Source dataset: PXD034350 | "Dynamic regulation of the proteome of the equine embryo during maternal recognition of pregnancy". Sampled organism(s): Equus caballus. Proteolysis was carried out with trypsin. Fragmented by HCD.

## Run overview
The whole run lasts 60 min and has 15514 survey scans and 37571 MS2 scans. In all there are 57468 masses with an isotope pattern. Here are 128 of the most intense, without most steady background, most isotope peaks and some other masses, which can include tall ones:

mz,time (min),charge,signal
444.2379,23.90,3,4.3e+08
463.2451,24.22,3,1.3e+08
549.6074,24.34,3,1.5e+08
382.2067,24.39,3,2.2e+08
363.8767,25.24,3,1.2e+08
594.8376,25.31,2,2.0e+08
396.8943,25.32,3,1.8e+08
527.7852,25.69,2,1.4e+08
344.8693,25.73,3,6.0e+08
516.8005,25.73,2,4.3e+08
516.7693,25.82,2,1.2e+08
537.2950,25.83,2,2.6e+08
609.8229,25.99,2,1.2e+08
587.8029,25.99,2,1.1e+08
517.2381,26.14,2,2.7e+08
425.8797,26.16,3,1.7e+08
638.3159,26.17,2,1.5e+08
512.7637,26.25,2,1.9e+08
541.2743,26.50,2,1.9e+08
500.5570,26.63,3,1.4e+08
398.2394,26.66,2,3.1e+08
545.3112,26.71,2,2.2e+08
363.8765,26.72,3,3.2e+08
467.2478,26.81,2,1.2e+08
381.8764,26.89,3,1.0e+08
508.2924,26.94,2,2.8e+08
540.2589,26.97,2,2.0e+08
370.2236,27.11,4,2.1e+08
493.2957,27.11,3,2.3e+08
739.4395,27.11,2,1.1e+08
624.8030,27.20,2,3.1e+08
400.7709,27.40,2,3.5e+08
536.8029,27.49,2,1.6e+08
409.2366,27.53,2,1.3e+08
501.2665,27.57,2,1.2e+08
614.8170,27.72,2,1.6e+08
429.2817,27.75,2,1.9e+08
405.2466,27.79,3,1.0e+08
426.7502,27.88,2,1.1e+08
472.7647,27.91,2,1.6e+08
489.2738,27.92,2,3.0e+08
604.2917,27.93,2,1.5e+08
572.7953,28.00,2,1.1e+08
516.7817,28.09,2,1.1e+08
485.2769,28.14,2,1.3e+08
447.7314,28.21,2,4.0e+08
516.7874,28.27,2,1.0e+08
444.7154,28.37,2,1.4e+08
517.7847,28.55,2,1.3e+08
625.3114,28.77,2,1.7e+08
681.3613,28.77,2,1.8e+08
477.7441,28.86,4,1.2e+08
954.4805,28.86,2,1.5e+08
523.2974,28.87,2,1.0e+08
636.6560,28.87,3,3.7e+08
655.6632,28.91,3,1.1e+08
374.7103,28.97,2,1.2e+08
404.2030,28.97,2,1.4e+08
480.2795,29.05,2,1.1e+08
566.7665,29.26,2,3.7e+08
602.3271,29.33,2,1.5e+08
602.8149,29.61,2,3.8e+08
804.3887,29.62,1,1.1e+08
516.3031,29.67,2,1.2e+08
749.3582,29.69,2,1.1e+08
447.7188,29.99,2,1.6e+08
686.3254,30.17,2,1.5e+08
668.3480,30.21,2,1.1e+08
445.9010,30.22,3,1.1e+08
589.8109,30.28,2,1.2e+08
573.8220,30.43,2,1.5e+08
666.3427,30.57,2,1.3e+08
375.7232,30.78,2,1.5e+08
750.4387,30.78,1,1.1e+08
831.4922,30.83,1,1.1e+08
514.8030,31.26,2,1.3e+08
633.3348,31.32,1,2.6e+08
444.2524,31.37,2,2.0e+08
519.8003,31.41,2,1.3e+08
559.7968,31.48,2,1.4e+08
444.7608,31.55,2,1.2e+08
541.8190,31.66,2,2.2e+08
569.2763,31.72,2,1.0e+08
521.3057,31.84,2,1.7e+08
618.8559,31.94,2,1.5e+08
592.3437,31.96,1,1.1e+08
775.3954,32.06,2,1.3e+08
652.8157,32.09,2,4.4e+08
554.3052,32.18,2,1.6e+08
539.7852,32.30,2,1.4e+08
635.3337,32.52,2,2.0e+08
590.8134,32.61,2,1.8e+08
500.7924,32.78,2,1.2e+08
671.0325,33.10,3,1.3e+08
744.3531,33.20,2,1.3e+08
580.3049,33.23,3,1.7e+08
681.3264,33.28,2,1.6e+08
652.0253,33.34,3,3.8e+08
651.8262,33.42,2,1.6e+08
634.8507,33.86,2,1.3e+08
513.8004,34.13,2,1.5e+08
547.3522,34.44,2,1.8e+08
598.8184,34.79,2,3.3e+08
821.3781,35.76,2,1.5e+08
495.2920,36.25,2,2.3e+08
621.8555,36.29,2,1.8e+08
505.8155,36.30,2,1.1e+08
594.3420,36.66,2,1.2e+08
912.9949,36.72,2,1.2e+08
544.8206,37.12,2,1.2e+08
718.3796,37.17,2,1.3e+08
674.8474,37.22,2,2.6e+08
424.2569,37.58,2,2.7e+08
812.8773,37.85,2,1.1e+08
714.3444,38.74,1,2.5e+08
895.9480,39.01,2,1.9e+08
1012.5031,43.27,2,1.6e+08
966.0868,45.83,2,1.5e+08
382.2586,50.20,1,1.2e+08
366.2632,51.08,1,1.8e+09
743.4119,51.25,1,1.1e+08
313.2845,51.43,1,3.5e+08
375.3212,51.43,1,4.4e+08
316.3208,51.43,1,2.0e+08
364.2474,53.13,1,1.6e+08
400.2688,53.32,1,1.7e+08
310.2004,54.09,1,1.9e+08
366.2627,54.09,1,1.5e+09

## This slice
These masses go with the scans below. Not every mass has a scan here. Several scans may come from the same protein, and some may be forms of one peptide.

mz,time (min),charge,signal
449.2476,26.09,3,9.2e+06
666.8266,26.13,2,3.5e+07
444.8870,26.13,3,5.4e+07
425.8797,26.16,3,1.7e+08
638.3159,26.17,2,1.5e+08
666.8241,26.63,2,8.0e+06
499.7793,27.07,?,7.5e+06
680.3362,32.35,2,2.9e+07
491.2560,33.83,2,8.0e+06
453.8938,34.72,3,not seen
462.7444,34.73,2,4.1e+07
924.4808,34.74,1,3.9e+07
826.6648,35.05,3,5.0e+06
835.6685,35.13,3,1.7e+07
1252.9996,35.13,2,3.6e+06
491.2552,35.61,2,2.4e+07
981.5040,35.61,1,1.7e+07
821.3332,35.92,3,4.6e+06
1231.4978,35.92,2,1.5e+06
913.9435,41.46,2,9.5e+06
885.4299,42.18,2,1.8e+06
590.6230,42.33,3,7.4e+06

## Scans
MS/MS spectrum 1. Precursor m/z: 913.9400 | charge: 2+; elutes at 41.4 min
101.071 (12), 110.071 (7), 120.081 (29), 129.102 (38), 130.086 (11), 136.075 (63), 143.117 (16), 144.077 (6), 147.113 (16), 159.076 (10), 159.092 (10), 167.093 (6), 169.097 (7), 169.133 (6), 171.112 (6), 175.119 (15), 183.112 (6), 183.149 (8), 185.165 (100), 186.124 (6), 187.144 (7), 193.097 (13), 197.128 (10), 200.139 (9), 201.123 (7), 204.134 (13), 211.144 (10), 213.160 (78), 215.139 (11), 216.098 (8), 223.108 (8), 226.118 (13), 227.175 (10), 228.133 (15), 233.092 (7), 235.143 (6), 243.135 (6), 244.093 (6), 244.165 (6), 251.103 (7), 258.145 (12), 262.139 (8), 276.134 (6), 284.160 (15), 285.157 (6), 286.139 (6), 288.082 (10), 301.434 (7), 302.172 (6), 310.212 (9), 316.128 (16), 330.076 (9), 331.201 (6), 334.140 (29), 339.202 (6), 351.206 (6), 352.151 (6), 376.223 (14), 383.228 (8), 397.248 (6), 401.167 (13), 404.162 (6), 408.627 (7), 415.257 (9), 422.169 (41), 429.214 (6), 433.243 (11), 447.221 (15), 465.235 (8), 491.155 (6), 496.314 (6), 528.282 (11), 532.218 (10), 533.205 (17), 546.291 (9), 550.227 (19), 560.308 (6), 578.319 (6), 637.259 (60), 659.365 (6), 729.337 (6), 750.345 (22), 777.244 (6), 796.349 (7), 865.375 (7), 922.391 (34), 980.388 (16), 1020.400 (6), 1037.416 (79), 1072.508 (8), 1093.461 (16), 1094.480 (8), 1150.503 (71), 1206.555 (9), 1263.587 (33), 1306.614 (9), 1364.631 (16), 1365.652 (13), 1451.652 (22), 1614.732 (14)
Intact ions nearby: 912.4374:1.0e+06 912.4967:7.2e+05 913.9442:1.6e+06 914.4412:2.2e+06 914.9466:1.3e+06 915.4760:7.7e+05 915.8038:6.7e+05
Match: LVYSTLIDD[Carbamidomethyl]LSQC[Carbamidomethyl]DK
Confidence: 60%
Close rivals: LVYSTLID[Carbamidomethyl]DLSQC[Carbamidomethyl]DK, 10%; something else, 30%
Protein: Uncharacterized protein (A0A9L0S3A6), if the peptide is right
Matched peaks, taking the likeliest candidate:
- imm. Q, 101.071
- y1-H2O, 129.102
- y1-NH3, 130.086
- imm. Y, 136.075
- y1, 147.113
- internal LS-H2O, 183.112
- a2, 185.165
- internal TL-CO, 187.144
- internal TL-H2O, 197.128
- internal LS, 201.123
- b2, 213.160
- internal TL, 215.139
- internal SQ, 216.098
- internal YS-CO, 223.108
- internal LI, 227.175
- internal YS-H2O, 233.092
- internal YS, 251.103
- internal D[Carbamidomethyl]L-CO, 258.145
- y2, 262.139
- internal STL-H2O, 284.160
- internal D[Carbamidomethyl]L, 286.139
- internal DD[Carbamidomethyl], 288.082
- internal STL, 302.172
- internal YST-H2O, 334.140
- internal YST, 352.151
- b3, 376.223
- internal IDD[Carbamidomethyl], 401.167
- y3-H2O, 404.162
- internal STLI, 415.257
- y3, 422.169
- internal YSTL, 465.235
- internal SQC[Carbamidomethyl]D, 491.155
- y4-H2O, 532.218
- y4-NH3, 533.205
- b5-H2O, 546.291
- y4, 550.227
- y5, 637.259
- y6, 750.345
- y7, 922.391
- y8-NH3, 1020.400
- y8, 1037.416
- y9, 1150.503
- y10, 1263.587
- y11, 1364.631
- y12, 1451.652
- y13, 1614.732

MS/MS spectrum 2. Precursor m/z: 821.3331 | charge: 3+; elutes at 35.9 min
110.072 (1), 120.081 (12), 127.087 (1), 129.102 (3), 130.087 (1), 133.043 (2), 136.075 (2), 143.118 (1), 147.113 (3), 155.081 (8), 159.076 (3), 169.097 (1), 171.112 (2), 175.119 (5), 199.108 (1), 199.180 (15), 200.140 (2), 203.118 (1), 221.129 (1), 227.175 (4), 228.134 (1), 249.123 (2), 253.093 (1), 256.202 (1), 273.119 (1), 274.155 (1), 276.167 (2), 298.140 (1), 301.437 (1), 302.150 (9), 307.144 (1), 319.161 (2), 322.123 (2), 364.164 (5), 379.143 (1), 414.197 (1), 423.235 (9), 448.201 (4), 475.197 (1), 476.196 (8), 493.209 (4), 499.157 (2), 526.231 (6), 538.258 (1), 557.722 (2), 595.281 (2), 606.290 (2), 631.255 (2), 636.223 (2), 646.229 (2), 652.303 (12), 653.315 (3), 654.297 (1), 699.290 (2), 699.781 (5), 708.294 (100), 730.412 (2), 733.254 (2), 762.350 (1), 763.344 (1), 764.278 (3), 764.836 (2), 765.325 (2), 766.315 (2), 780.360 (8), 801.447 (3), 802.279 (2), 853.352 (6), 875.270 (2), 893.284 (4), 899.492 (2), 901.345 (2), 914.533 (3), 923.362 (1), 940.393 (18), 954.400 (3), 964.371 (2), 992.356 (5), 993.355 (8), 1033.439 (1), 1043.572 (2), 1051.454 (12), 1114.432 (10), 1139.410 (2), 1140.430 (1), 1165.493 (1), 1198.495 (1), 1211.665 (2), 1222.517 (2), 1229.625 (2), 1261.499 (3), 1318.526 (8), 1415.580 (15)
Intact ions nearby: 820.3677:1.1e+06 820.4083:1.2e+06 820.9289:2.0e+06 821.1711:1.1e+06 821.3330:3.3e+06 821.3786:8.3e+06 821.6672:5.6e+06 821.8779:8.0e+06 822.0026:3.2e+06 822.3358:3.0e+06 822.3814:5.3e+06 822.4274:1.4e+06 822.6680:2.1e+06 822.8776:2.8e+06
Match: MDHDFSC[Carbamidomethyl]VFTGNPTSC[Carbamidomethyl]IEGC[Carbamidomethyl]K
Confidence: 99%
Protein: Uncharacterized protein (A0A9L0S3A6)
Matched peaks:
- imm. H, 110.072
- imm. F, 120.081
- y1-H2O, 129.102
- y1-NH3, 130.087
- imm. C(cam), 133.043
- y1, 147.113
- y2, 307.144
- y3, 364.164
- y4-H2O, 475.197
- y4, 493.209
- b4, 499.157
- y9++, 526.231
- y5, 606.290
- b5, 646.229
- b6, 733.254
- y6, 766.315
- y7, 853.352
- b7-H2O, 875.270
- b7, 893.284
- y8, 954.400
- b8, 992.356
- y9-H2O, 1033.439
- y9, 1051.454
- y10, 1165.493
- y11, 1222.517

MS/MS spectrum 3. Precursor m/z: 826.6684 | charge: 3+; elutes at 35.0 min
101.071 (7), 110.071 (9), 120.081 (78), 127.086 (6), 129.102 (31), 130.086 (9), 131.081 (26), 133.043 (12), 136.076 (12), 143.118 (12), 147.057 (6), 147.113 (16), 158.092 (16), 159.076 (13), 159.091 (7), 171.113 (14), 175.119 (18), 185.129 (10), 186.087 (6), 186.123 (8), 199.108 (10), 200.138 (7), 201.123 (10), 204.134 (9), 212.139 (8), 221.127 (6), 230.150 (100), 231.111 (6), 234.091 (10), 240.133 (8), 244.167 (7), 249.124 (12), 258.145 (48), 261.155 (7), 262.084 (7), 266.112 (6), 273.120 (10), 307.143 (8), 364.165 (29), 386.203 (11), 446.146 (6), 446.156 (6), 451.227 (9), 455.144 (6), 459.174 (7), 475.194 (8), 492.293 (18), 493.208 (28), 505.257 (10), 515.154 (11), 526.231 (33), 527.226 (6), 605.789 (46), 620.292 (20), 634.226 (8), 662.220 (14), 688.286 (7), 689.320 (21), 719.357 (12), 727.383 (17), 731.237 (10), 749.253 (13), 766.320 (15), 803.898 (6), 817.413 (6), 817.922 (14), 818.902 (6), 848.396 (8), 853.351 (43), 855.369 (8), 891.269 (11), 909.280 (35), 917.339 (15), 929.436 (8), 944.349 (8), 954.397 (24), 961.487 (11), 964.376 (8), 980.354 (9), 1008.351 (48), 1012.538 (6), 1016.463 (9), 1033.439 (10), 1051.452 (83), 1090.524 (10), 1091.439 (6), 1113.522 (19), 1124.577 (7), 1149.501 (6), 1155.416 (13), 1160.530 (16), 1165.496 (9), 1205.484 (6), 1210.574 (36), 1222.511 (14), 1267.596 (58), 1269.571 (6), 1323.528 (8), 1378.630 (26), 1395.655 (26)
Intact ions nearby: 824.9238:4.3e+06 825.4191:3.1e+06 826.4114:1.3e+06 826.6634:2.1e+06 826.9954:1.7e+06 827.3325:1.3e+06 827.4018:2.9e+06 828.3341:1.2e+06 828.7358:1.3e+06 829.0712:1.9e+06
Compared with scan 2, the neutral mass is about 16.01 Da heavier. Shared peaks include scan 2's y4, y6, y7, y8, y9, y9++, y10 and y11. Moved by the same mass: that scan's b4 to 515.154, b5 to 662.220, b6 to 749.253, b7 to 909.280, b8 to 1008.351.
Match: M[Oxidation]DHDFSC[Carbamidomethyl]VFTGNPTSC[Carbamidomethyl]IEGC[Carbamidomethyl]K
Confidence: 95%
Protein: Uncharacterized protein (A0A9L0S3A6)
Matched peaks:
- imm. H, 110.071
- imm. F, 120.081
- y1-H2O, 129.102
- y1-NH3, 130.086
- imm. C(cam), 133.043
- y1, 147.113
- internal TGN, 273.120
- y2, 307.143
- y3, 364.165
- b7-H2O++, 446.146
- b7++, 455.144
- y4-H2O, 475.194
- y4, 493.208
- b4, 515.154
- y9++, 526.231
- a5, 634.226
- b5, 662.220
- b6-H2O, 731.237
- b6, 749.253
- y6, 766.320
- y7, 853.351
- b7-H2O, 891.269
- b7, 909.280
- b8-CH4SO, 944.349
- y8, 954.397
- a8, 980.354
- b8, 1008.351
- y9-H2O, 1033.439
- y9, 1051.452
- b9, 1155.416
- y10, 1165.496
- y11-NH3, 1205.484
- y11, 1222.511

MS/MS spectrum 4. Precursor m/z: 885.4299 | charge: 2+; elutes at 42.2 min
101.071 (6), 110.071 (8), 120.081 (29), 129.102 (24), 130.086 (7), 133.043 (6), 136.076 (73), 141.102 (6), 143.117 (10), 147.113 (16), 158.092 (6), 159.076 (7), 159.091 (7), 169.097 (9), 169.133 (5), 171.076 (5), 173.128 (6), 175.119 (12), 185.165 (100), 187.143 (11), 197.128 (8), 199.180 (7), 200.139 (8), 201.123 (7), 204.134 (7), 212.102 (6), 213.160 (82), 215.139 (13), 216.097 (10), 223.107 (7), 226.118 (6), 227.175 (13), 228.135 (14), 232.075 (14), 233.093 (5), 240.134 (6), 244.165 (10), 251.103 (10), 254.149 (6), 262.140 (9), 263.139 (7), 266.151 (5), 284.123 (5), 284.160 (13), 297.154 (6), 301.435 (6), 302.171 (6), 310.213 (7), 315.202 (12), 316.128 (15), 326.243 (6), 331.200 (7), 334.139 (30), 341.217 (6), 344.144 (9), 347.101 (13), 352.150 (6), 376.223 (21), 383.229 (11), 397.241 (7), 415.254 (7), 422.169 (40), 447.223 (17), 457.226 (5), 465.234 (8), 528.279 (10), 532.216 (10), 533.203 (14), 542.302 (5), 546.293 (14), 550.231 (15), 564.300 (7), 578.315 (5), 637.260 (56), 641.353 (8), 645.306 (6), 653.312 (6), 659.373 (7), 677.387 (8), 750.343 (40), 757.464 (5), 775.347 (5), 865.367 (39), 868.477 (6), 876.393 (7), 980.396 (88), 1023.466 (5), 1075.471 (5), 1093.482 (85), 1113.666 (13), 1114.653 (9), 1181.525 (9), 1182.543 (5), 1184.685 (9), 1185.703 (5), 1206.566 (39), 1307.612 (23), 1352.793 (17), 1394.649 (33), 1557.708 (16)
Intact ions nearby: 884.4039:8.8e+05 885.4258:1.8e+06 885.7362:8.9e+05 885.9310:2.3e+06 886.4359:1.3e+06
Match: LVYSTLIDDLSQC[Carbamidomethyl]DK
Confidence: 99%
Protein: Uncharacterized protein (A0A9L0S3A6)
Matched peaks:
- imm. Q, 101.071
- y1-H2O, 129.102
- y1-NH3, 130.086
- imm. C(cam), 133.043
- imm. Y, 136.076
- y1, 147.113
- internal LS-CO, 173.128
- a2, 185.165
- internal TL-CO, 187.143
- internal TL-H2O, 197.128
- internal LI-CO, 199.180
- internal LS, 201.123
- b2, 213.160
- internal TL, 215.139
- internal SQ, 216.097
- internal YS-CO, 223.107
- internal LI, 227.175
- internal YS-H2O, 233.093
- internal YS, 251.103
- y2, 262.140
- internal VY, 263.139
- internal STL-H2O, 284.160
- internal STL, 302.171
- internal YST-H2O, 334.139
- internal IDD, 344.144
- internal YST, 352.150
- b3, 376.223
- internal STLI, 415.254
- y3, 422.169
- internal LIDD, 457.226
- internal YSTL, 465.234
- y4-H2O, 532.216
- y4-NH3, 533.203
- b5-H2O, 546.293
- y4, 550.231
- b5, 564.300
- y5, 637.260
- y11-H2O++, 645.306
- b6-H2O, 659.373
- b6, 677.387
- y6, 750.343
- y7, 865.367
- y8, 980.396
- y9-H2O, 1075.471
- y9, 1093.482
- y10, 1206.566
- y11, 1307.612
- y12, 1394.649
- y13, 1557.708

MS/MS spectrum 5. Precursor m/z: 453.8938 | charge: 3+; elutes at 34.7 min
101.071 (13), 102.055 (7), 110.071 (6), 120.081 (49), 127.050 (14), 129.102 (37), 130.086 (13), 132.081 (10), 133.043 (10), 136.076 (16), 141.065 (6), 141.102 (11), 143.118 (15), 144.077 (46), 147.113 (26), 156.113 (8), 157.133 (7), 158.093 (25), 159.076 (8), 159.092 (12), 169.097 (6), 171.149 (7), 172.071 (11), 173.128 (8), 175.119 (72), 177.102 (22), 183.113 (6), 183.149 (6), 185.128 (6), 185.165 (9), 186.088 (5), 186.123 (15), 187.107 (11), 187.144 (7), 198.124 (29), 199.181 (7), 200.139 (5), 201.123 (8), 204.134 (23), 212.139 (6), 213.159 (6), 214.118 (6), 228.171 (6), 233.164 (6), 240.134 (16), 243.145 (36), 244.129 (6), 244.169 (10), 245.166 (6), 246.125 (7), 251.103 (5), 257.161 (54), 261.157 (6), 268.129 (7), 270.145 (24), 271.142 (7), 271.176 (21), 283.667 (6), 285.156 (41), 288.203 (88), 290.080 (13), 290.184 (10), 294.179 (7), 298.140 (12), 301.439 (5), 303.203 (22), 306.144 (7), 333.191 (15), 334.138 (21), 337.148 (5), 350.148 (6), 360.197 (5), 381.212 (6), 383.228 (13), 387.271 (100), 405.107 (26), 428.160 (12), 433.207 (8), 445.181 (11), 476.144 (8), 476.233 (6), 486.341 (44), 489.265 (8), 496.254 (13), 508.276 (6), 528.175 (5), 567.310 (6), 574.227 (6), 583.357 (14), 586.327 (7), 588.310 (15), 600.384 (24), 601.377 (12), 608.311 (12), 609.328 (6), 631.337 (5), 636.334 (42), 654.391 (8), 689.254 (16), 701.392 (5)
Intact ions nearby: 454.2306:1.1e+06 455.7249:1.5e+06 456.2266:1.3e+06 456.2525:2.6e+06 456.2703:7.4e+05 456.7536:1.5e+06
Match: [Carbamidomethyl]-NLC[Carbamidomethyl]EDANVVLR
Confidence: 80%
Close rivals: something else, 20%
Protein: Uncharacterized protein (A0A9L0S3A6), if the peptide is right
Matched peaks:
- imm. E, 102.055
- imm. C(cam), 133.043
- a1, 144.077
- y1-NH3, 158.093
- b1, 172.071
- y1, 175.119
- a2, 257.161
- b2-NH3, 268.129
- y2-NH3, 271.176
- b2, 285.156
- y2, 288.203
- y3, 387.271
- internal C[Carbamidomethyl]ED, 405.107
- b3-NH3, 428.160
- b3, 445.181
- internal C[Carbamidomethyl]EDA, 476.144
- y4, 486.341
- b4, 574.227
- y5-NH3, 583.357
- y5, 600.384
- y6-NH3, 654.391
- b5, 689.254

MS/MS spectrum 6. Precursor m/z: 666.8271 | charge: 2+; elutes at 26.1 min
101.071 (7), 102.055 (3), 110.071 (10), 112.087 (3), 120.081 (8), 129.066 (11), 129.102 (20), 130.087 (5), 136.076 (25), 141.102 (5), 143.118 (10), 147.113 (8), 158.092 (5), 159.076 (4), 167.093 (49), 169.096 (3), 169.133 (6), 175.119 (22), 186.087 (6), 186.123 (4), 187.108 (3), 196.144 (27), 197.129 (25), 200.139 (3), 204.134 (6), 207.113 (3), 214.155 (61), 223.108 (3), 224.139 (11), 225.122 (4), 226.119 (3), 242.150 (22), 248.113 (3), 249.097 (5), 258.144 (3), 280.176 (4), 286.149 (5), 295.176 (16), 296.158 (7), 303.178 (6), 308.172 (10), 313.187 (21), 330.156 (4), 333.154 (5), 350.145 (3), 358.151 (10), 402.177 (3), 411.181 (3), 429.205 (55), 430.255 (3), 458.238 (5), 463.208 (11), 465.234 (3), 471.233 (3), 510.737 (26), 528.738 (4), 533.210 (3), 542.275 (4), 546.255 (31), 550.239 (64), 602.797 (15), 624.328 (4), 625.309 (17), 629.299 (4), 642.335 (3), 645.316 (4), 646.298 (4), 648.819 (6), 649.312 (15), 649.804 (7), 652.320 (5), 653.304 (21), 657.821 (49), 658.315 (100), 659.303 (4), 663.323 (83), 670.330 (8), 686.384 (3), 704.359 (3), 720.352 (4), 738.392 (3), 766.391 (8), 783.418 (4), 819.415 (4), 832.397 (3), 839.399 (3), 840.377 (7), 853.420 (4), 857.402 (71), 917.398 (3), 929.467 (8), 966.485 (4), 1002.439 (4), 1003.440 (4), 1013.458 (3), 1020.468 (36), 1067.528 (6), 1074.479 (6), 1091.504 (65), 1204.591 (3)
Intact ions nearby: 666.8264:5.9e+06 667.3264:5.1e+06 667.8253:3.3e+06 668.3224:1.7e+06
Match: QIAYH[Carbamidomethyl]LSC[Carbamidomethyl]QR
Confidence: 90%
Protein: Uncharacterized protein (A0A9L0S3A6)
Matched peaks:
- a1, 101.071
- imm. H, 110.071
- imm. R-NH3, 112.087
- imm. Y, 136.076
- y1-NH3, 158.092
- y1, 175.119
- a2, 214.155
- b2-H2O, 224.139
- b2-NH3, 225.122
- b2, 242.150
- internal H[Carbamidomethyl]L-CO, 280.176
- y2-NH3, 286.149
- b3-H2O, 295.176
- b3-NH3, 296.158
- y2, 303.178
- internal H[Carbamidomethyl]L, 308.172
- b3, 313.187
- internal YH[Carbamidomethyl]-CO, 330.156
- internal YH[Carbamidomethyl], 358.151
- y6++, 429.205
- b4-H2O, 458.238
- y3, 463.208
- internal YH[Carbamidomethyl]L, 471.233
- y7++, 510.737
- y4-NH3, 533.210
- internal IAYH[Carbamidomethyl], 542.275
- y8++, 546.255
- y4, 550.239
- y9++, 602.797
- a5, 642.335
- y5-H2O, 645.316
- y5-NH3, 646.298
- b5-H2O, 652.320
- b5-NH3, 653.304
- parent-H2O++, 657.821
- parent-NH3++, 658.315
- y5, 663.323
- b5, 670.330
- b6-NH3, 766.391
- b6, 783.418
- y6-H2O, 839.399
- y6-NH3, 840.377
- b7-NH3, 853.420
- y6, 857.402
- y7-NH3, 1003.440
- b8-NH3, 1013.458
- y7, 1020.468
- y8-NH3, 1074.479
- y8, 1091.504
- y9, 1204.591

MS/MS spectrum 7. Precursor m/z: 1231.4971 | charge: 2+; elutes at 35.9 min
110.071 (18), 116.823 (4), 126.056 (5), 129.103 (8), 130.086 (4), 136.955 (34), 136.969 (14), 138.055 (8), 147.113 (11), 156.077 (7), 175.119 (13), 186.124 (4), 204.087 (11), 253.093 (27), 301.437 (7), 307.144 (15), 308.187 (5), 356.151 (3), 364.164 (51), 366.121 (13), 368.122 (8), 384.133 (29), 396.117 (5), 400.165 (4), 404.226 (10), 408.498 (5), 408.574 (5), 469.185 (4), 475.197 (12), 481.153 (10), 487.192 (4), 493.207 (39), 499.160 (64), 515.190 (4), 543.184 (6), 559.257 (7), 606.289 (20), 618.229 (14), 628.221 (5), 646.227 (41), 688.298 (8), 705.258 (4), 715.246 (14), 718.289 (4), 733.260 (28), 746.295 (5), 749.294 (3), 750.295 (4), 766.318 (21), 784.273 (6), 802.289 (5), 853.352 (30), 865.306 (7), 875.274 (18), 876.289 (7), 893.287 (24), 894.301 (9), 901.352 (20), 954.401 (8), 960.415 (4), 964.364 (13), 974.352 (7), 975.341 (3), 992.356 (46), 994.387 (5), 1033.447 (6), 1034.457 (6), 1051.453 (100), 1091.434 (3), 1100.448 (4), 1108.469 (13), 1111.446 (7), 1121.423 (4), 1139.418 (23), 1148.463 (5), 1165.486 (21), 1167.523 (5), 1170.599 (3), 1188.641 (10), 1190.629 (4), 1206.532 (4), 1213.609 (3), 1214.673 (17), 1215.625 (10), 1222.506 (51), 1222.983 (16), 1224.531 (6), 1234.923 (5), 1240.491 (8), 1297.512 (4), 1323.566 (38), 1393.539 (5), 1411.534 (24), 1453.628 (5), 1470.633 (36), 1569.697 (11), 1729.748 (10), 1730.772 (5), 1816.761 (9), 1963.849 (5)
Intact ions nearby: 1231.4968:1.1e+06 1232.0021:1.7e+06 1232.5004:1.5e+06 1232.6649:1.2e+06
The same neutral mass as scan 2, in a different charge state and at about the same time. The peaks in common include that scan's y4, y5, y6, y7, y8, y9, y10 and y11.
Match: MDHDFSC[Carbamidomethyl]VFTGNPTSC[Carbamidomethyl]IEGC[Carbamidomethyl]K
Confidence: 99%
Protein: Uncharacterized protein (A0A9L0S3A6)
Matched peaks:
- imm. H, 110.071
- y1-H2O, 129.103
- y1-NH3, 130.086
- y1, 147.113
- internal DH, 253.093
- y2, 307.144
- y3, 364.164
- b3-H2O, 366.121
- internal DHD, 368.122
- b3, 384.133
- y4-H2O, 475.197
- b4-H2O, 481.153
- internal HDFS, 487.192
- y4, 493.207
- b4, 499.160
- internal DHDF, 515.190
- internal PTSC[Carbamidomethyl]I, 559.257
- y5, 606.289
- a5, 618.229
- b5-H2O, 628.221
- b5, 646.227
- internal PTSC[Carbamidomethyl]IE, 688.298
- b6-H2O, 715.246
- b6, 733.260
- b13-NH3++, 746.295
- y6-NH3, 749.294
- y6, 766.318
- y7, 853.352
- b7-H2O, 875.274
- b7, 893.287
- y8, 954.401
- a8, 964.364
- b8-H2O, 974.352
- b8, 992.356
- y9-H2O, 1033.447
- y9-H2O 13C, 1034.457
- y9, 1051.453
- y19++, 1108.469
- b9-H2O, 1121.423
- b9, 1139.418
- y10-NH3, 1148.463
- y10, 1165.486
- y11, 1222.506
- parent-NH3++, 1222.983
- b10, 1240.491
- b11, 1297.512
- y12, 1323.566
- b12-H2O, 1393.539
- b12, 1411.534
- y13, 1470.633
- y14, 1569.697
- y15, 1729.748
- y16, 1816.761
- y17, 1963.849

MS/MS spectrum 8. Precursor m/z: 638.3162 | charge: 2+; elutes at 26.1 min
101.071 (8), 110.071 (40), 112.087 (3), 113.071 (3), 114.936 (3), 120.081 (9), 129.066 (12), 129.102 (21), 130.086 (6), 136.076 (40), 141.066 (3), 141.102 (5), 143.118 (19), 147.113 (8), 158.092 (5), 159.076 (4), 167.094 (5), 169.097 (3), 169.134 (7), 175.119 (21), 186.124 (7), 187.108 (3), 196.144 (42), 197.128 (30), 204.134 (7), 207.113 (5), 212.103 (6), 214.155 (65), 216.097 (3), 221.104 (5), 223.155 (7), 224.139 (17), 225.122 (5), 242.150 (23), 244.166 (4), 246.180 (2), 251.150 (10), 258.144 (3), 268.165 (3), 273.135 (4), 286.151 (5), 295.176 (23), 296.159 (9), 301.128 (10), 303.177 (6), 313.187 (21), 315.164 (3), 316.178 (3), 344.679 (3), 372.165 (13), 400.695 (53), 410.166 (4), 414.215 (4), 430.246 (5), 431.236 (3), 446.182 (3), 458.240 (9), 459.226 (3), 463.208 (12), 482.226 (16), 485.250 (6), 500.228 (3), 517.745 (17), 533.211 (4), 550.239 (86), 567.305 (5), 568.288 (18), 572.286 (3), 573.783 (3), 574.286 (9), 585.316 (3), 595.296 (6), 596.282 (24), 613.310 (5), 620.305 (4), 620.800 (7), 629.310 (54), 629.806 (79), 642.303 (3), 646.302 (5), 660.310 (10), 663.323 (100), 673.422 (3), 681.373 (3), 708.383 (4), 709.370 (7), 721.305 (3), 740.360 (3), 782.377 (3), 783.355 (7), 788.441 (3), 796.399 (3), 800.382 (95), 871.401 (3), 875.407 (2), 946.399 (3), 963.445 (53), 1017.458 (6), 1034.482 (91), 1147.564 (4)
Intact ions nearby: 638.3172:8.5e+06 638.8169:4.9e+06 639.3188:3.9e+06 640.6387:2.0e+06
Compared with scan 6, this peptide measures about 57.02 Da lighter. Recurring here: scan 6's b2, b3, y1, y2, y3, y4 and y5. Shifted by that mass, divided by the ion's charge: that scan's b5 to 613.310, y6 to 800.382, y6++ to 400.695, y7 to 963.445, y7++ to 482.226.
Match: QIAYHLSC[Carbamidomethyl]QR
Confidence: 99%
Protein: Uncharacterized protein (A0A9L0S3A6)
Matched peaks:
- a1, 101.071
- imm. H, 110.071
- imm. R-NH3, 112.087
- imm. Y, 136.076
- y1-NH3, 158.092
- y1, 175.119
- a2, 214.155
- internal HL-CO, 223.155
- b2-H2O, 224.139
- b2-NH3, 225.122
- b2, 242.150
- internal HL, 251.150
- internal YH-CO, 273.135
- y2-NH3, 286.151
- b3-H2O, 295.176
- b3-NH3, 296.159
- internal YH, 301.128
- y2, 303.177
- b3, 313.187
- internal AYH, 372.165
- y6++, 400.695
- internal YHL, 414.215
- y3-NH3, 446.182
- b4-H2O, 458.240
- b4-NH3, 459.226
- y3, 463.208
- y7++, 482.226
- internal IAYH, 485.250
- y8++, 517.745
- y4-NH3, 533.211
- y4, 550.239
- y9++, 574.286
- a5, 585.316
- b5-H2O, 595.296
- b5-NH3, 596.282
- b5, 613.310
- parent-H2O++, 629.310
- parent-NH3++, 629.806
- y5-NH3, 646.302
- y5, 663.323
- b6-H2O, 708.383
- b6-NH3, 709.370
- y6-H2O, 782.377
- y6-NH3, 783.355
- b7-NH3, 796.399
- y6, 800.382
- y7, 963.445
- y8-NH3, 1017.458
- y8, 1034.482
- y9, 1147.564

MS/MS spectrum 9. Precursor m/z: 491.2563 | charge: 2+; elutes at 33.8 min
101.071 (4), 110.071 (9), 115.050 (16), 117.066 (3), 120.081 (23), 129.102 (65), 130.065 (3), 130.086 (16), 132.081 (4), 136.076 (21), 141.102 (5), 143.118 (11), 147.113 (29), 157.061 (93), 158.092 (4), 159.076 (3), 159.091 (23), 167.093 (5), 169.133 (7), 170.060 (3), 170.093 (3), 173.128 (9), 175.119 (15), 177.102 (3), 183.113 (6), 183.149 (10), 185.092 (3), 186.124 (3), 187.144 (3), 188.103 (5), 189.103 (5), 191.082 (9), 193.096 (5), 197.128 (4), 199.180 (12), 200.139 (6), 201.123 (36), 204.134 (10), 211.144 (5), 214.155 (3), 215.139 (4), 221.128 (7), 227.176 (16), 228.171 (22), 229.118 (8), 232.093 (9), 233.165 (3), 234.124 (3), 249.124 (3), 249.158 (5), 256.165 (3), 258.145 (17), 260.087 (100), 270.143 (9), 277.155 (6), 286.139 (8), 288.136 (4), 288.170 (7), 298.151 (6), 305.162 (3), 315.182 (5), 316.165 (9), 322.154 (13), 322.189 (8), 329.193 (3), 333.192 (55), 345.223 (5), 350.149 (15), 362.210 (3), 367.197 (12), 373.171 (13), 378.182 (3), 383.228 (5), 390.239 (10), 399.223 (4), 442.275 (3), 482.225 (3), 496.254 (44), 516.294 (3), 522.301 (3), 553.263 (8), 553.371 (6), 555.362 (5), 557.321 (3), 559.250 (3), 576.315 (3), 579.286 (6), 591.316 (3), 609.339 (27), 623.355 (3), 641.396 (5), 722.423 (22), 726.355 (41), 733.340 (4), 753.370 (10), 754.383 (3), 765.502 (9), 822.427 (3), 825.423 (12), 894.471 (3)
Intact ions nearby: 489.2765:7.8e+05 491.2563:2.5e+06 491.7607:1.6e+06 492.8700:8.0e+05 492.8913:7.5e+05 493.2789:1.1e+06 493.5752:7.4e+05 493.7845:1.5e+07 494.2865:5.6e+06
Match: SD[Carbamidomethyl]IIYWK
Confidence: 65%
Close rivals: [Carbamidomethyl]-SDIIYWK, 25%
Protein: Uncharacterized protein (A0A9L0S3A6)
Matched peaks, taking the likeliest candidate:
- y1-H2O, 129.102
- y1-NH3, 130.086
- imm. Y, 136.076
- y1, 147.113
- imm. W, 159.091
- a2, 232.093
- b2, 260.087
- y2-H2O, 315.182
- y2-NH3, 316.165
- y2, 333.192
- b3, 373.171
- internal IIY, 390.239
- internal D[Carbamidomethyl]II, 399.223
- y3, 496.254
- internal IIYW, 576.315
- y4, 609.339
- y5, 722.423
- y6, 894.471

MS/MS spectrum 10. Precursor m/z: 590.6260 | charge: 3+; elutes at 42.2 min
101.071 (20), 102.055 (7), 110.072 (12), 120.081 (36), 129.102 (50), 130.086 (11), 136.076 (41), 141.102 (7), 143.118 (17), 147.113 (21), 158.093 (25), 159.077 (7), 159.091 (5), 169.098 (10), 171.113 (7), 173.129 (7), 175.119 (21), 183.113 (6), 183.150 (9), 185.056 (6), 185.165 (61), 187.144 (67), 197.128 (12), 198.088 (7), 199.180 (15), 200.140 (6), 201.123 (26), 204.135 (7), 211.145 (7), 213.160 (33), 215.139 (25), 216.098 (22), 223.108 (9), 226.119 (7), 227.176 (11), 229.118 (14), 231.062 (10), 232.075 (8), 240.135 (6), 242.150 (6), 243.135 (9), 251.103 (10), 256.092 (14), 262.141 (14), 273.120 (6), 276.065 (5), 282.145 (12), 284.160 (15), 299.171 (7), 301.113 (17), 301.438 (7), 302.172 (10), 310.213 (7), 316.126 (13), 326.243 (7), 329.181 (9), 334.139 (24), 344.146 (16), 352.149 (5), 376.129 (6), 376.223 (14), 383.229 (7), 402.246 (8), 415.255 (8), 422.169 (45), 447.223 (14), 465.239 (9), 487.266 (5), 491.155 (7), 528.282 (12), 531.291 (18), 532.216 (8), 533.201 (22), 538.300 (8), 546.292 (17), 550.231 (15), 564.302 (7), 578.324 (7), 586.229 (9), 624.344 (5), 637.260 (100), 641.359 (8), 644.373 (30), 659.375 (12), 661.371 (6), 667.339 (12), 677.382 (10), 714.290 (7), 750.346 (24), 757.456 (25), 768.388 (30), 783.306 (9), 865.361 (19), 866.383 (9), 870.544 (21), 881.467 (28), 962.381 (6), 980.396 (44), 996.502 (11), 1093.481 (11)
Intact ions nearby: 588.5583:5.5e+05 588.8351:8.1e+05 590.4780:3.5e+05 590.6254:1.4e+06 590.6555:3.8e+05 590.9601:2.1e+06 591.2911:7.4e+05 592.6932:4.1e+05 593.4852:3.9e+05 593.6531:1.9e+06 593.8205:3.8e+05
The same neutral mass as scan 4, at another charge and at about the same time. Shared peaks include that scan's y2, y3, y4, y5, y6, y7, y8 and y9.
Match: LVYSTLIDDLSQC[Carbamidomethyl]DK
Confidence: 99%
Protein: Uncharacterized protein (A0A9L0S3A6)
Matched peaks:
- imm. Q, 101.071
- y1-H2O, 129.102
- y1-NH3, 130.086
- imm. Y, 136.076
- y1, 147.113
- a2, 185.165
- b2, 213.160
- y2, 262.141
- internal STL-H2O, 284.160
- internal STL, 302.172
- internal LSQ, 329.181
- internal YST-H2O, 334.139
- internal IDD, 344.146
- internal YST, 352.149
- internal SQC[Carbamidomethyl], 376.129
- b3, 376.223
- internal STLI, 415.255
- y3, 422.169
- internal SQC[Carbamidomethyl]D, 491.155
- y4-H2O, 532.216
- y4-NH3, 533.201
- b5-H2O, 546.292
- y4, 550.231
- b5, 564.302
- y5, 637.260
- b6-H2O, 659.375
- b6, 677.382
- y6, 750.346
- y7, 865.361
- y8-H2O, 962.381
- y8, 980.396
- y9, 1093.481
Looks chimeric with: AC[Carbamidomethyl]ADPAAGSVILLENLR (3+), giving y1 175.119, b2 232.075, y3 402.246, y4 531.291, b6 586.229, y5 644.373, b8 714.290, y6 757.456, y7 870.544

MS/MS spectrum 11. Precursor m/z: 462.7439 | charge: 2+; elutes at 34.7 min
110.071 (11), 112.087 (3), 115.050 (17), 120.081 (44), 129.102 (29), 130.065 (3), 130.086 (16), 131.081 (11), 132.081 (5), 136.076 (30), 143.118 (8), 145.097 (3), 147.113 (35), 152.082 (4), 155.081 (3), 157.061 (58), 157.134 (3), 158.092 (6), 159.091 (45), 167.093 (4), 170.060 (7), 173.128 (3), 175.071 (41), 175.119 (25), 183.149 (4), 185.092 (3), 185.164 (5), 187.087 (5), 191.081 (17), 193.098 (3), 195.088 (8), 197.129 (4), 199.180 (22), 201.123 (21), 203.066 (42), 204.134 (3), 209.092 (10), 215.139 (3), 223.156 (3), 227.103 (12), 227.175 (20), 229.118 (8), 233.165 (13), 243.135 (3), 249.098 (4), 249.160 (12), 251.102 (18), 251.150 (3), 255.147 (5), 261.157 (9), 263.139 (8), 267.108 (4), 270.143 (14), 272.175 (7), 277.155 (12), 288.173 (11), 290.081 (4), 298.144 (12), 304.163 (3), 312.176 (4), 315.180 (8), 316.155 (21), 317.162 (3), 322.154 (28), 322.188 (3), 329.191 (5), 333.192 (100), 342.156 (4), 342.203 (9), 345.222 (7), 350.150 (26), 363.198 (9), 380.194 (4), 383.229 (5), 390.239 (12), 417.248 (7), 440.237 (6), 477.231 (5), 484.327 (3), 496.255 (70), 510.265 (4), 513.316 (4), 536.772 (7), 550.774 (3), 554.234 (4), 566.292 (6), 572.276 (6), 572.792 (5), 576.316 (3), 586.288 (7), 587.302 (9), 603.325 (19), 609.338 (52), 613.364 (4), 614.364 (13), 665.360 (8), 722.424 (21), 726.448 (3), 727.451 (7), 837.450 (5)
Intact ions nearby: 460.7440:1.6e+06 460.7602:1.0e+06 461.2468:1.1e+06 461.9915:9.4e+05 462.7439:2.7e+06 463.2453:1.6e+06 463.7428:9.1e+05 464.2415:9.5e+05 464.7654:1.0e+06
Match: SDIIYWK
Confidence: 99%
Protein: Uncharacterized protein (A0A9L0S3A6)
Matched peaks:
- y1-H2O, 129.102
- y1-NH3, 130.086
- imm. Y, 136.076
- y1, 147.113
- imm. W, 159.091
- a2, 175.071
- b2, 203.066
- y2-H2O, 315.180
- y2, 333.192
- internal DII, 342.203
- internal IIY, 390.239
- y3, 496.255
- internal IIYW, 576.316
- y4, 609.338
- y5, 722.424
- y6, 837.450

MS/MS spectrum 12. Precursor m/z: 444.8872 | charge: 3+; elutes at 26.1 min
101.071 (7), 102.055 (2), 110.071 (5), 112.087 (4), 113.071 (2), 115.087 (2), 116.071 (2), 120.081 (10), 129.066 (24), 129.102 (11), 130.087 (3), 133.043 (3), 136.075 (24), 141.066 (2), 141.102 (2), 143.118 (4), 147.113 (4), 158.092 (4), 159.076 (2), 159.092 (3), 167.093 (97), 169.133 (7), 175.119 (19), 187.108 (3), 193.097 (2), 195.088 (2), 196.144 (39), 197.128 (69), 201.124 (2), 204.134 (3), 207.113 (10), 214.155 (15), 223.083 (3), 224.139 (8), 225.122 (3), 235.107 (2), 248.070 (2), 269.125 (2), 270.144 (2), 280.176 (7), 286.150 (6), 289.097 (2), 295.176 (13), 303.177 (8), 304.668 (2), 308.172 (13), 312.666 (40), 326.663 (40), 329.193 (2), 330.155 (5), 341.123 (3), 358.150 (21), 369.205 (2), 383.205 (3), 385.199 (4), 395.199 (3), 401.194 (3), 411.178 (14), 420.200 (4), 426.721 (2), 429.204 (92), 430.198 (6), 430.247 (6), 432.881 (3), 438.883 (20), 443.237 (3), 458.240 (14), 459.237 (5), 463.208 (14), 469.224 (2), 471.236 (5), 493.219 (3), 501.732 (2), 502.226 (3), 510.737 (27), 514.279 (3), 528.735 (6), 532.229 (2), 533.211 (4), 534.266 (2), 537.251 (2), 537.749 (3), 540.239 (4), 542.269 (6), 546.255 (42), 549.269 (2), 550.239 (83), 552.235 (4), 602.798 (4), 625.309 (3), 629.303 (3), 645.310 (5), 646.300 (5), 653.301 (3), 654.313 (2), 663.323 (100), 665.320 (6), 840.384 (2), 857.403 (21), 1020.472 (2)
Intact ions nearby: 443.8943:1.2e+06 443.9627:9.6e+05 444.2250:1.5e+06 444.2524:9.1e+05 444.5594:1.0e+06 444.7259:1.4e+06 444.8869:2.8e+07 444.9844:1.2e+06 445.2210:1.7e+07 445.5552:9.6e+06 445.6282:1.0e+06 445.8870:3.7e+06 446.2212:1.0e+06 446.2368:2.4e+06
The same neutral mass as scan 6, at another charge and at about the same time. Recurring here: that scan's y4, y5, y6, y6++, y7, y7++, y8++ and y9++.
Match: QIAYH[Carbamidomethyl]LSC[Carbamidomethyl]QR
Confidence: 90%
Protein: Uncharacterized protein (A0A9L0S3A6)
Matched peaks:
- a1, 101.071
- imm. H, 110.071
- imm. R-NH3, 112.087
- imm. C(cam), 133.043
- imm. Y, 136.075
- y1-NH3, 158.092
- y1, 175.119
- internal LS, 201.124
- internal AY-CO, 207.113
- a2, 214.155
- b2-H2O, 224.139
- b2-NH3, 225.122
- internal AY, 235.107
- internal SC[Carbamidomethyl], 248.070
- internal H[Carbamidomethyl]L-CO, 280.176
- y2-NH3, 286.150
- internal C[Carbamidomethyl]Q, 289.097
- b3-H2O, 295.176
- y2, 303.177
- internal H[Carbamidomethyl]L, 308.172
- b5-H2O++, 326.663
- internal YH[Carbamidomethyl]-CO, 330.155
- internal YH[Carbamidomethyl], 358.150
- b6-H2O++, 383.205
- y6-H2O++, 420.200
- b7-H2O++, 426.721
- y6++, 429.204
- parent-H2O+++, 438.883
- b4-H2O, 458.240
- y3, 463.208
- internal YH[Carbamidomethyl]L, 471.236
- y7-H2O++, 501.732
- y7-NH3++, 502.226
- y7++, 510.737
- y4-H2O, 532.229
- y4-NH3, 533.211
- y8-H2O++, 537.251
- internal IAYH[Carbamidomethyl], 542.269
- y8++, 546.255
- y4, 550.239
- y9++, 602.798
- y5-H2O, 645.310
- y5-NH3, 646.300
- b5-NH3, 653.301
- y5, 663.323
- y6-NH3, 840.384
- y6, 857.403
- y7, 1020.472

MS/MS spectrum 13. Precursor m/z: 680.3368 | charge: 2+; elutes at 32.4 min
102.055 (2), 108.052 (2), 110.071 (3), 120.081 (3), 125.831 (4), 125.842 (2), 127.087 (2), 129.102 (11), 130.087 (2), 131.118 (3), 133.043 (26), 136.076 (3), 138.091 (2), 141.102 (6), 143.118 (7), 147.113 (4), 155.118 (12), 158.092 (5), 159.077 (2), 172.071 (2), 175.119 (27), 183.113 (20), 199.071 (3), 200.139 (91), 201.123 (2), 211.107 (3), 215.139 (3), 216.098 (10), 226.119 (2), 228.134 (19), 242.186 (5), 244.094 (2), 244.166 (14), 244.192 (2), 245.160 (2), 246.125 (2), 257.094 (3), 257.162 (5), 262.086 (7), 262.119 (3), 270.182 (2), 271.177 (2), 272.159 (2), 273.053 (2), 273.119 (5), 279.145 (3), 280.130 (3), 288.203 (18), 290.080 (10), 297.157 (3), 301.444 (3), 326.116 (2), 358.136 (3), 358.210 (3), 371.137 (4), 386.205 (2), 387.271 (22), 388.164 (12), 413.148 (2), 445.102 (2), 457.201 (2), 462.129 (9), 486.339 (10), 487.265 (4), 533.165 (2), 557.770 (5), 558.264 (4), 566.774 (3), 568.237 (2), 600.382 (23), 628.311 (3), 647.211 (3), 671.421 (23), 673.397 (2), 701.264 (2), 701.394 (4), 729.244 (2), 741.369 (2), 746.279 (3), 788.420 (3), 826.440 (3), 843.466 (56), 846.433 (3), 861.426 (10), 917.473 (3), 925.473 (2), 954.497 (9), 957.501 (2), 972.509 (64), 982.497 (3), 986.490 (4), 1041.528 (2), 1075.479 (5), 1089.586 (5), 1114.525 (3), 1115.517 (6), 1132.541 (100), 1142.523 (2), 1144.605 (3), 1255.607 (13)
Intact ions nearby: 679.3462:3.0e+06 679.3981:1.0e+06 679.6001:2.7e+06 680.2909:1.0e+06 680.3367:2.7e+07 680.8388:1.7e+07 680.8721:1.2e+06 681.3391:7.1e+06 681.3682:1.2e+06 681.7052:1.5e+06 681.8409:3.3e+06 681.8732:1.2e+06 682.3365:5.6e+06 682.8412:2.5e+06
Match: NLC[Carbamidomethyl]ED[Carbamidomethyl]ANVVLR
Confidence: 75%
Close rivals: something else, 25%
Protein: Uncharacterized protein (A0A9L0S3A6), if the peptide is right
Matched peaks:
- imm. E, 102.055
- imm. C(cam), 133.043
- y1-NH3, 158.092
- y1, 175.119
- a2, 200.139
- b2-NH3, 211.107
- internal D[Carbamidomethyl]A-CO, 216.098
- b2, 228.134
- internal D[Carbamidomethyl]A, 244.094
- internal C[Carbamidomethyl]E-CO, 262.086
- y2-NH3, 271.177
- y2, 288.203
- internal C[Carbamidomethyl]E, 290.080
- internal D[Carbamidomethyl]AN, 358.136
- b3-NH3, 371.137
- y3, 387.271
- b3, 388.164
- internal D[Carbamidomethyl]ANV, 457.201
- internal C[Carbamidomethyl]ED[Carbamidomethyl], 462.129
- y4, 486.339
- internal C[Carbamidomethyl]ED[Carbamidomethyl]A, 533.165
- y9-H2O++, 557.770
- y9-NH3++, 558.264
- y9++, 566.774
- y5, 600.382
- y6, 671.421
- y7-NH3, 826.440
- y7, 843.466
- y8-H2O, 954.497
- y8, 972.509
- y9-H2O, 1114.525
- y9-NH3, 1115.517
- y9, 1132.541

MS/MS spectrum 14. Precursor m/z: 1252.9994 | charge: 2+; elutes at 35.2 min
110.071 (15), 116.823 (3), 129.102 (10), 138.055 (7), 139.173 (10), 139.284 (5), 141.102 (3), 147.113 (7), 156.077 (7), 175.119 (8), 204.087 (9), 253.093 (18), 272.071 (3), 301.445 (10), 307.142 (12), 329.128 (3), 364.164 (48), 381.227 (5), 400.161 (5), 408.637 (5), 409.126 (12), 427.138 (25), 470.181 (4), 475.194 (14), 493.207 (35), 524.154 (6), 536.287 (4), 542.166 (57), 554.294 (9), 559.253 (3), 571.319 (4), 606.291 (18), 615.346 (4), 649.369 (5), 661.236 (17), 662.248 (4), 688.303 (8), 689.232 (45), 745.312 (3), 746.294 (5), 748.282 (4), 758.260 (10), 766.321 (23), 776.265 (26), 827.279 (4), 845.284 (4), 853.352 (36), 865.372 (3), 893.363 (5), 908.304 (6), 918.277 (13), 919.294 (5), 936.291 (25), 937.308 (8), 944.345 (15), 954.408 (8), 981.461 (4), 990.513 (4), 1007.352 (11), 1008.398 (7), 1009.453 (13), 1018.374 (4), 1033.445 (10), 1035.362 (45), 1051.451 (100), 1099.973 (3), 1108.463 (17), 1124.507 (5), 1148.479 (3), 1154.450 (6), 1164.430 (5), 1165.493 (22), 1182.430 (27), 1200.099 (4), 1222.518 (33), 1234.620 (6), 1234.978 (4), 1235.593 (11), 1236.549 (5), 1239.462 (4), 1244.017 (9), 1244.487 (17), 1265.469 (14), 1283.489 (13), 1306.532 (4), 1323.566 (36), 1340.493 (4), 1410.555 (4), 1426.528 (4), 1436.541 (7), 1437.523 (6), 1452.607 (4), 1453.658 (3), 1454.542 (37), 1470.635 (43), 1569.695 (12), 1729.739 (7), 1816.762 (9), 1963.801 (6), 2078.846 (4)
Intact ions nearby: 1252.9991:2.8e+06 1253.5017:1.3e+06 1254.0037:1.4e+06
Against scan 7, this peptide measures about 43.00 Da heavier. Shared peaks include scan 7's y10, y11, y12, y13, y14, y15, y16 and y19++. Moved by the same mass: that scan's b3 to 427.138, b4 to 542.166, b5 to 689.232, b6 to 776.265, b7 to 936.291.
Match: [Carbamyl]-MDHDFSC[Carbamidomethyl]VFTGNPTSC[Carbamidomethyl]IEGC[Carbamidomethyl]K
Confidence: 90%
Protein: Uncharacterized protein (A0A9L0S3A6)
Matched peaks:
- imm. H, 110.071
- y1-H2O, 129.102
- y1, 147.113
- internal DH, 253.093
- b2-H2O, 272.071
- y2, 307.142
- y3, 364.164
- internal HDF, 400.161
- b3-H2O, 409.126
- b3, 427.138
- y4-H2O, 475.194
- y4, 493.207
- b4-H2O, 524.154
- b4, 542.166
- internal PTSC[Carbamidomethyl]I, 559.253
- y5, 606.291
- a5, 661.236
- b5, 689.232
- b6-H2O, 758.260
- y6, 766.321
- b6, 776.265
- y7, 853.352
- y15++, 865.372
- a7, 908.304
- b7-H2O, 918.277
- b7, 936.291
- y8, 954.408
- y9-H2O, 1033.445
- b8, 1035.362
- y9, 1051.451
- y19++, 1108.463
- y10-NH3, 1148.479
- b9-H2O, 1164.430
- y10, 1165.493
- b9, 1182.430
- y11, 1222.518
- parent-NH3++, 1244.487
- b10-H2O, 1265.469
- b10, 1283.489
- y12-NH3, 1306.532
- y12, 1323.566
- b11, 1340.493
- b12-H2O, 1436.541
- b12-NH3, 1437.523
- y13-H2O, 1452.607
- b12, 1454.542
- y13, 1470.635
- y14, 1569.695
- y15, 1729.739
- y16, 1816.762
- y18, 2078.846

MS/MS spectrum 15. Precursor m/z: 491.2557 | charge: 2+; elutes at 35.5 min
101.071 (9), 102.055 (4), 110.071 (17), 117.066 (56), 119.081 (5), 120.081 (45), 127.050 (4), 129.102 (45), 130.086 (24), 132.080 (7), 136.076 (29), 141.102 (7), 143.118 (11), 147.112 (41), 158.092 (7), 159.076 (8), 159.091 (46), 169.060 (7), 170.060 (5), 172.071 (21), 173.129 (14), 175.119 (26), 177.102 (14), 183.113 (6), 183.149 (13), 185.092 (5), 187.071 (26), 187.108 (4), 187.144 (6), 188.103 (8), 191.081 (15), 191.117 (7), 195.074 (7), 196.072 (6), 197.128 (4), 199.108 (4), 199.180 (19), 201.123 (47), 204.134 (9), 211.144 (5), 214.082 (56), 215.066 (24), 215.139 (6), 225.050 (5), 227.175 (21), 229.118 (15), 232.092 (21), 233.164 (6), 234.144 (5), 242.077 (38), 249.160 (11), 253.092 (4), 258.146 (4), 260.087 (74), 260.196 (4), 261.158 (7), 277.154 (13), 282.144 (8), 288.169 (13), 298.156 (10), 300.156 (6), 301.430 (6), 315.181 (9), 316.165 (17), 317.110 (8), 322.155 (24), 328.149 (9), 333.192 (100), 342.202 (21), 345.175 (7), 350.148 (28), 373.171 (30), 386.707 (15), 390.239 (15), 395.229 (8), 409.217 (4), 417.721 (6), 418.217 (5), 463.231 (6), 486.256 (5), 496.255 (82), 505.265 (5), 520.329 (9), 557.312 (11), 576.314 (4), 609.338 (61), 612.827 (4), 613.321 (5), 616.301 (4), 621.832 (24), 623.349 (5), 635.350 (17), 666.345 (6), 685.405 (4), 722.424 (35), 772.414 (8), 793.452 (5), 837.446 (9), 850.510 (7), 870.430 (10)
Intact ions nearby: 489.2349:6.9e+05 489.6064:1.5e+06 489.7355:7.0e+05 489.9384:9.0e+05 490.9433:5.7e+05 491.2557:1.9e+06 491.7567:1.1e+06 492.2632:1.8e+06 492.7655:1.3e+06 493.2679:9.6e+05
Compared with scan 11, the neutral mass is about 57.02 Da heavier. Shared peaks include that scan's y1, y2, y3, y4, y5 and y6. Shifted by that mass: that scan's b2 to 260.087.
Match: [Carbamidomethyl]-SDIIYWK
Confidence: 85%
Close rivals: something else, 15%
Protein: Uncharacterized protein (A0A9L0S3A6)
Matched peaks:
- a1, 117.066
- y1-H2O, 129.102
- y1-NH3, 130.086
- imm. Y, 136.076
- y1, 147.112
- imm. W, 159.091
- internal II-CO, 199.180
- internal DI-CO, 201.123
- internal II, 227.175
- internal DI, 229.118
- a2, 232.092
- b2-H2O, 242.077
- internal IY-CO, 249.160
- b2, 260.087
- internal IY, 277.154
- y2-H2O, 315.181
- y2-NH3, 316.165
- internal YW-CO, 322.155
- y2, 333.192
- internal DII, 342.202
- a3, 345.175
- internal YW, 350.148
- b3, 373.171
- internal IIY, 390.239
- internal IYW, 463.231
- b4, 486.256
- y3, 496.255
- internal DIIY, 505.265
- internal IIYW, 576.314
- y4, 609.338
- y5, 722.424
- y6, 837.446

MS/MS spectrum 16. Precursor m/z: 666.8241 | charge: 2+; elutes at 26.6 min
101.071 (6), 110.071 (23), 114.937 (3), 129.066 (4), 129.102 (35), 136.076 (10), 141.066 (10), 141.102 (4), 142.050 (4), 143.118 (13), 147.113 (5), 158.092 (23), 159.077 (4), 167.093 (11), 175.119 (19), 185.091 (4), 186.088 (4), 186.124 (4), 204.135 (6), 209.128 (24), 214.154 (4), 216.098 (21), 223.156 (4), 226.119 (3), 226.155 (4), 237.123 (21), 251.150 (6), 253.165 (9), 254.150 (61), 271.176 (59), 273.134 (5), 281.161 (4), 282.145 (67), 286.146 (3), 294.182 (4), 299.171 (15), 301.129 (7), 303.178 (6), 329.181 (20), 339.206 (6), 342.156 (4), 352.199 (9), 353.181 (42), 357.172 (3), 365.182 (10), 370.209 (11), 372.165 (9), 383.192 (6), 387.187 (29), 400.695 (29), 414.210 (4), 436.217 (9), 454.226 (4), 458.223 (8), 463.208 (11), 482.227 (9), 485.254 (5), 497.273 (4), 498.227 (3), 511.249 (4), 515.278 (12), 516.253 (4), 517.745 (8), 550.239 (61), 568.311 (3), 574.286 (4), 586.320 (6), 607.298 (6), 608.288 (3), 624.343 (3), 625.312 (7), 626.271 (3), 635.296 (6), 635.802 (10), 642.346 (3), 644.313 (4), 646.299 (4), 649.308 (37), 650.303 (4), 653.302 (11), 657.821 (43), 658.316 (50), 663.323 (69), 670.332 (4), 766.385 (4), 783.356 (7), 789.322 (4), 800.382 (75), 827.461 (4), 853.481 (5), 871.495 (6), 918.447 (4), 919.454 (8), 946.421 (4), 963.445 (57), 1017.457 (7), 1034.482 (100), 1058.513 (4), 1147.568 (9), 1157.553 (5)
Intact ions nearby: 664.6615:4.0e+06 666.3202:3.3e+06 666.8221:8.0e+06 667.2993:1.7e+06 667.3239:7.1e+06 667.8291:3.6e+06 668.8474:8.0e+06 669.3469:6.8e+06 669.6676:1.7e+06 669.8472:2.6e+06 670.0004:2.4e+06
The same precursor as scan 6. A modification may sit on another residue here, which would move the fragments between the two sites. Recurring here: scan 6's b5, y1, y2, y3, y4 and y5.
Match: [Carbamidomethyl]-QIAYHLSC[Carbamidomethyl]QR
Confidence: 60%
Close rivals: something else, 40%
Protein: Uncharacterized protein (A0A9L0S3A6), if the peptide is right
Matched peaks:
- imm. Q, 101.071
- imm. H, 110.071
- imm. Y, 136.076
- a1, 158.092
- y1, 175.119
- b1, 186.088
- internal HL-CO, 223.156
- internal HL, 251.150
- a2, 271.176
- internal YH-CO, 273.134
- b2-H2O, 281.161
- b2-NH3, 282.145
- b2, 299.171
- internal YH, 301.129
- y2, 303.178
- b3-H2O, 352.199
- b3-NH3, 353.181
- b3, 370.209
- internal AYH, 372.165
- y6++, 400.695
- internal YHL, 414.210
- y3, 463.208
- y7++, 482.227
- internal IAYH, 485.254
- y8++, 517.745
- y4, 550.239
- y9++, 574.286
- y5-NH3, 646.299
- b5-NH3, 653.302
- parent-H2O++, 657.821
- parent-NH3++, 658.316
- y5, 663.323
- b5, 670.332
- b6-NH3, 766.385
- y6-NH3, 783.356
- y6, 800.382
- y7-NH3, 946.421
- y7, 963.445
- y8-NH3, 1017.457
- y8, 1034.482
- y9, 1147.568

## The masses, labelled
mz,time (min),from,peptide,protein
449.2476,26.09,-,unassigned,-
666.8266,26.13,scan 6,QIAYH[Carbamidomethyl]LSC[Carbamidomethyl]QR,Uncharacterized protein (A0A9L0S3A6)
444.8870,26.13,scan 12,QIAYH[Carbamidomethyl]LSC[Carbamidomethyl]QR,Uncharacterized protein (A0A9L0S3A6)
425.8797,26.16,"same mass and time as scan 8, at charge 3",QIAYHLSC[Carbamidomethyl]QR,Uncharacterized protein (A0A9L0S3A6)
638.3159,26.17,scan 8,QIAYHLSC[Carbamidomethyl]QR,Uncharacterized protein (A0A9L0S3A6)
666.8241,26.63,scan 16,[Carbamidomethyl]-QIAYHLSC[Carbamidomethyl]QR (uncertain),"Uncharacterized protein (A0A9L0S3A6), if the peptide is right"
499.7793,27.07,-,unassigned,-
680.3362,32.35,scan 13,NLC[Carbamidomethyl]ED[Carbamidomethyl]ANVVLR (uncertain),"Uncharacterized protein (A0A9L0S3A6), if the peptide is right"
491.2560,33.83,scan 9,SD[Carbamidomethyl]IIYWK (site uncertain),Uncharacterized protein (A0A9L0S3A6)
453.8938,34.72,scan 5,[Carbamidomethyl]-NLC[Carbamidomethyl]EDANVVLR (uncertain),"Uncharacterized protein (A0A9L0S3A6), if the peptide is right"
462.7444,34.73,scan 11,SDIIYWK,Uncharacterized protein (A0A9L0S3A6)
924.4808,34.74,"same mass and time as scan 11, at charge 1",SDIIYWK,Uncharacterized protein (A0A9L0S3A6)
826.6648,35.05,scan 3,M[Oxidation]DHDFSC[Carbamidomethyl]VFTGNPTSC[Carbamidomethyl]IEGC[Carbamidomethyl]K,Uncharacterized protein (A0A9L0S3A6)
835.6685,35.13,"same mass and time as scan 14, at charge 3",[Carbamyl]-MDHDFSC[Carbamidomethyl]VFTGNPTSC[Carbamidomethyl]IEGC[Carbamidomethyl]K,Uncharacterized protein (A0A9L0S3A6)
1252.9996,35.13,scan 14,[Carbamyl]-MDHDFSC[Carbamidomethyl]VFTGNPTSC[Carbamidomethyl]IEGC[Carbamidomethyl]K,Uncharacterized protein (A0A9L0S3A6)
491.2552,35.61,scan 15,[Carbamidomethyl]-SDIIYWK,Uncharacterized protein (A0A9L0S3A6)
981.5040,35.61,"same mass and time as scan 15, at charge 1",[Carbamidomethyl]-SDIIYWK,Uncharacterized protein (A0A9L0S3A6)
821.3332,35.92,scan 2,MDHDFSC[Carbamidomethyl]VFTGNPTSC[Carbamidomethyl]IEGC[Carbamidomethyl]K,Uncharacterized protein (A0A9L0S3A6)
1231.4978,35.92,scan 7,MDHDFSC[Carbamidomethyl]VFTGNPTSC[Carbamidomethyl]IEGC[Carbamidomethyl]K,Uncharacterized protein (A0A9L0S3A6)
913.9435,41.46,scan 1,LVYSTLIDD[Carbamidomethyl]LSQC[Carbamidomethyl]DK (uncertain),"Uncharacterized protein (A0A9L0S3A6), if the peptide is right"
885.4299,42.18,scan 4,LVYSTLIDDLSQC[Carbamidomethyl]DK,Uncharacterized protein (A0A9L0S3A6)
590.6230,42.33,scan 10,LVYSTLIDDLSQC[Carbamidomethyl]DK,Uncharacterized protein (A0A9L0S3A6)

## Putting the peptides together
- Scans 2, 3, 4, 6, 7, 8, 9, 10, 11, 12, 14 and 15: 4 peptides of Uncharacterized protein (A0A9L0S3A6). These scans cover residues 91-128 and 154-168 of its 535 residues. Scans 1, 5, 13 and 16 may belong here too.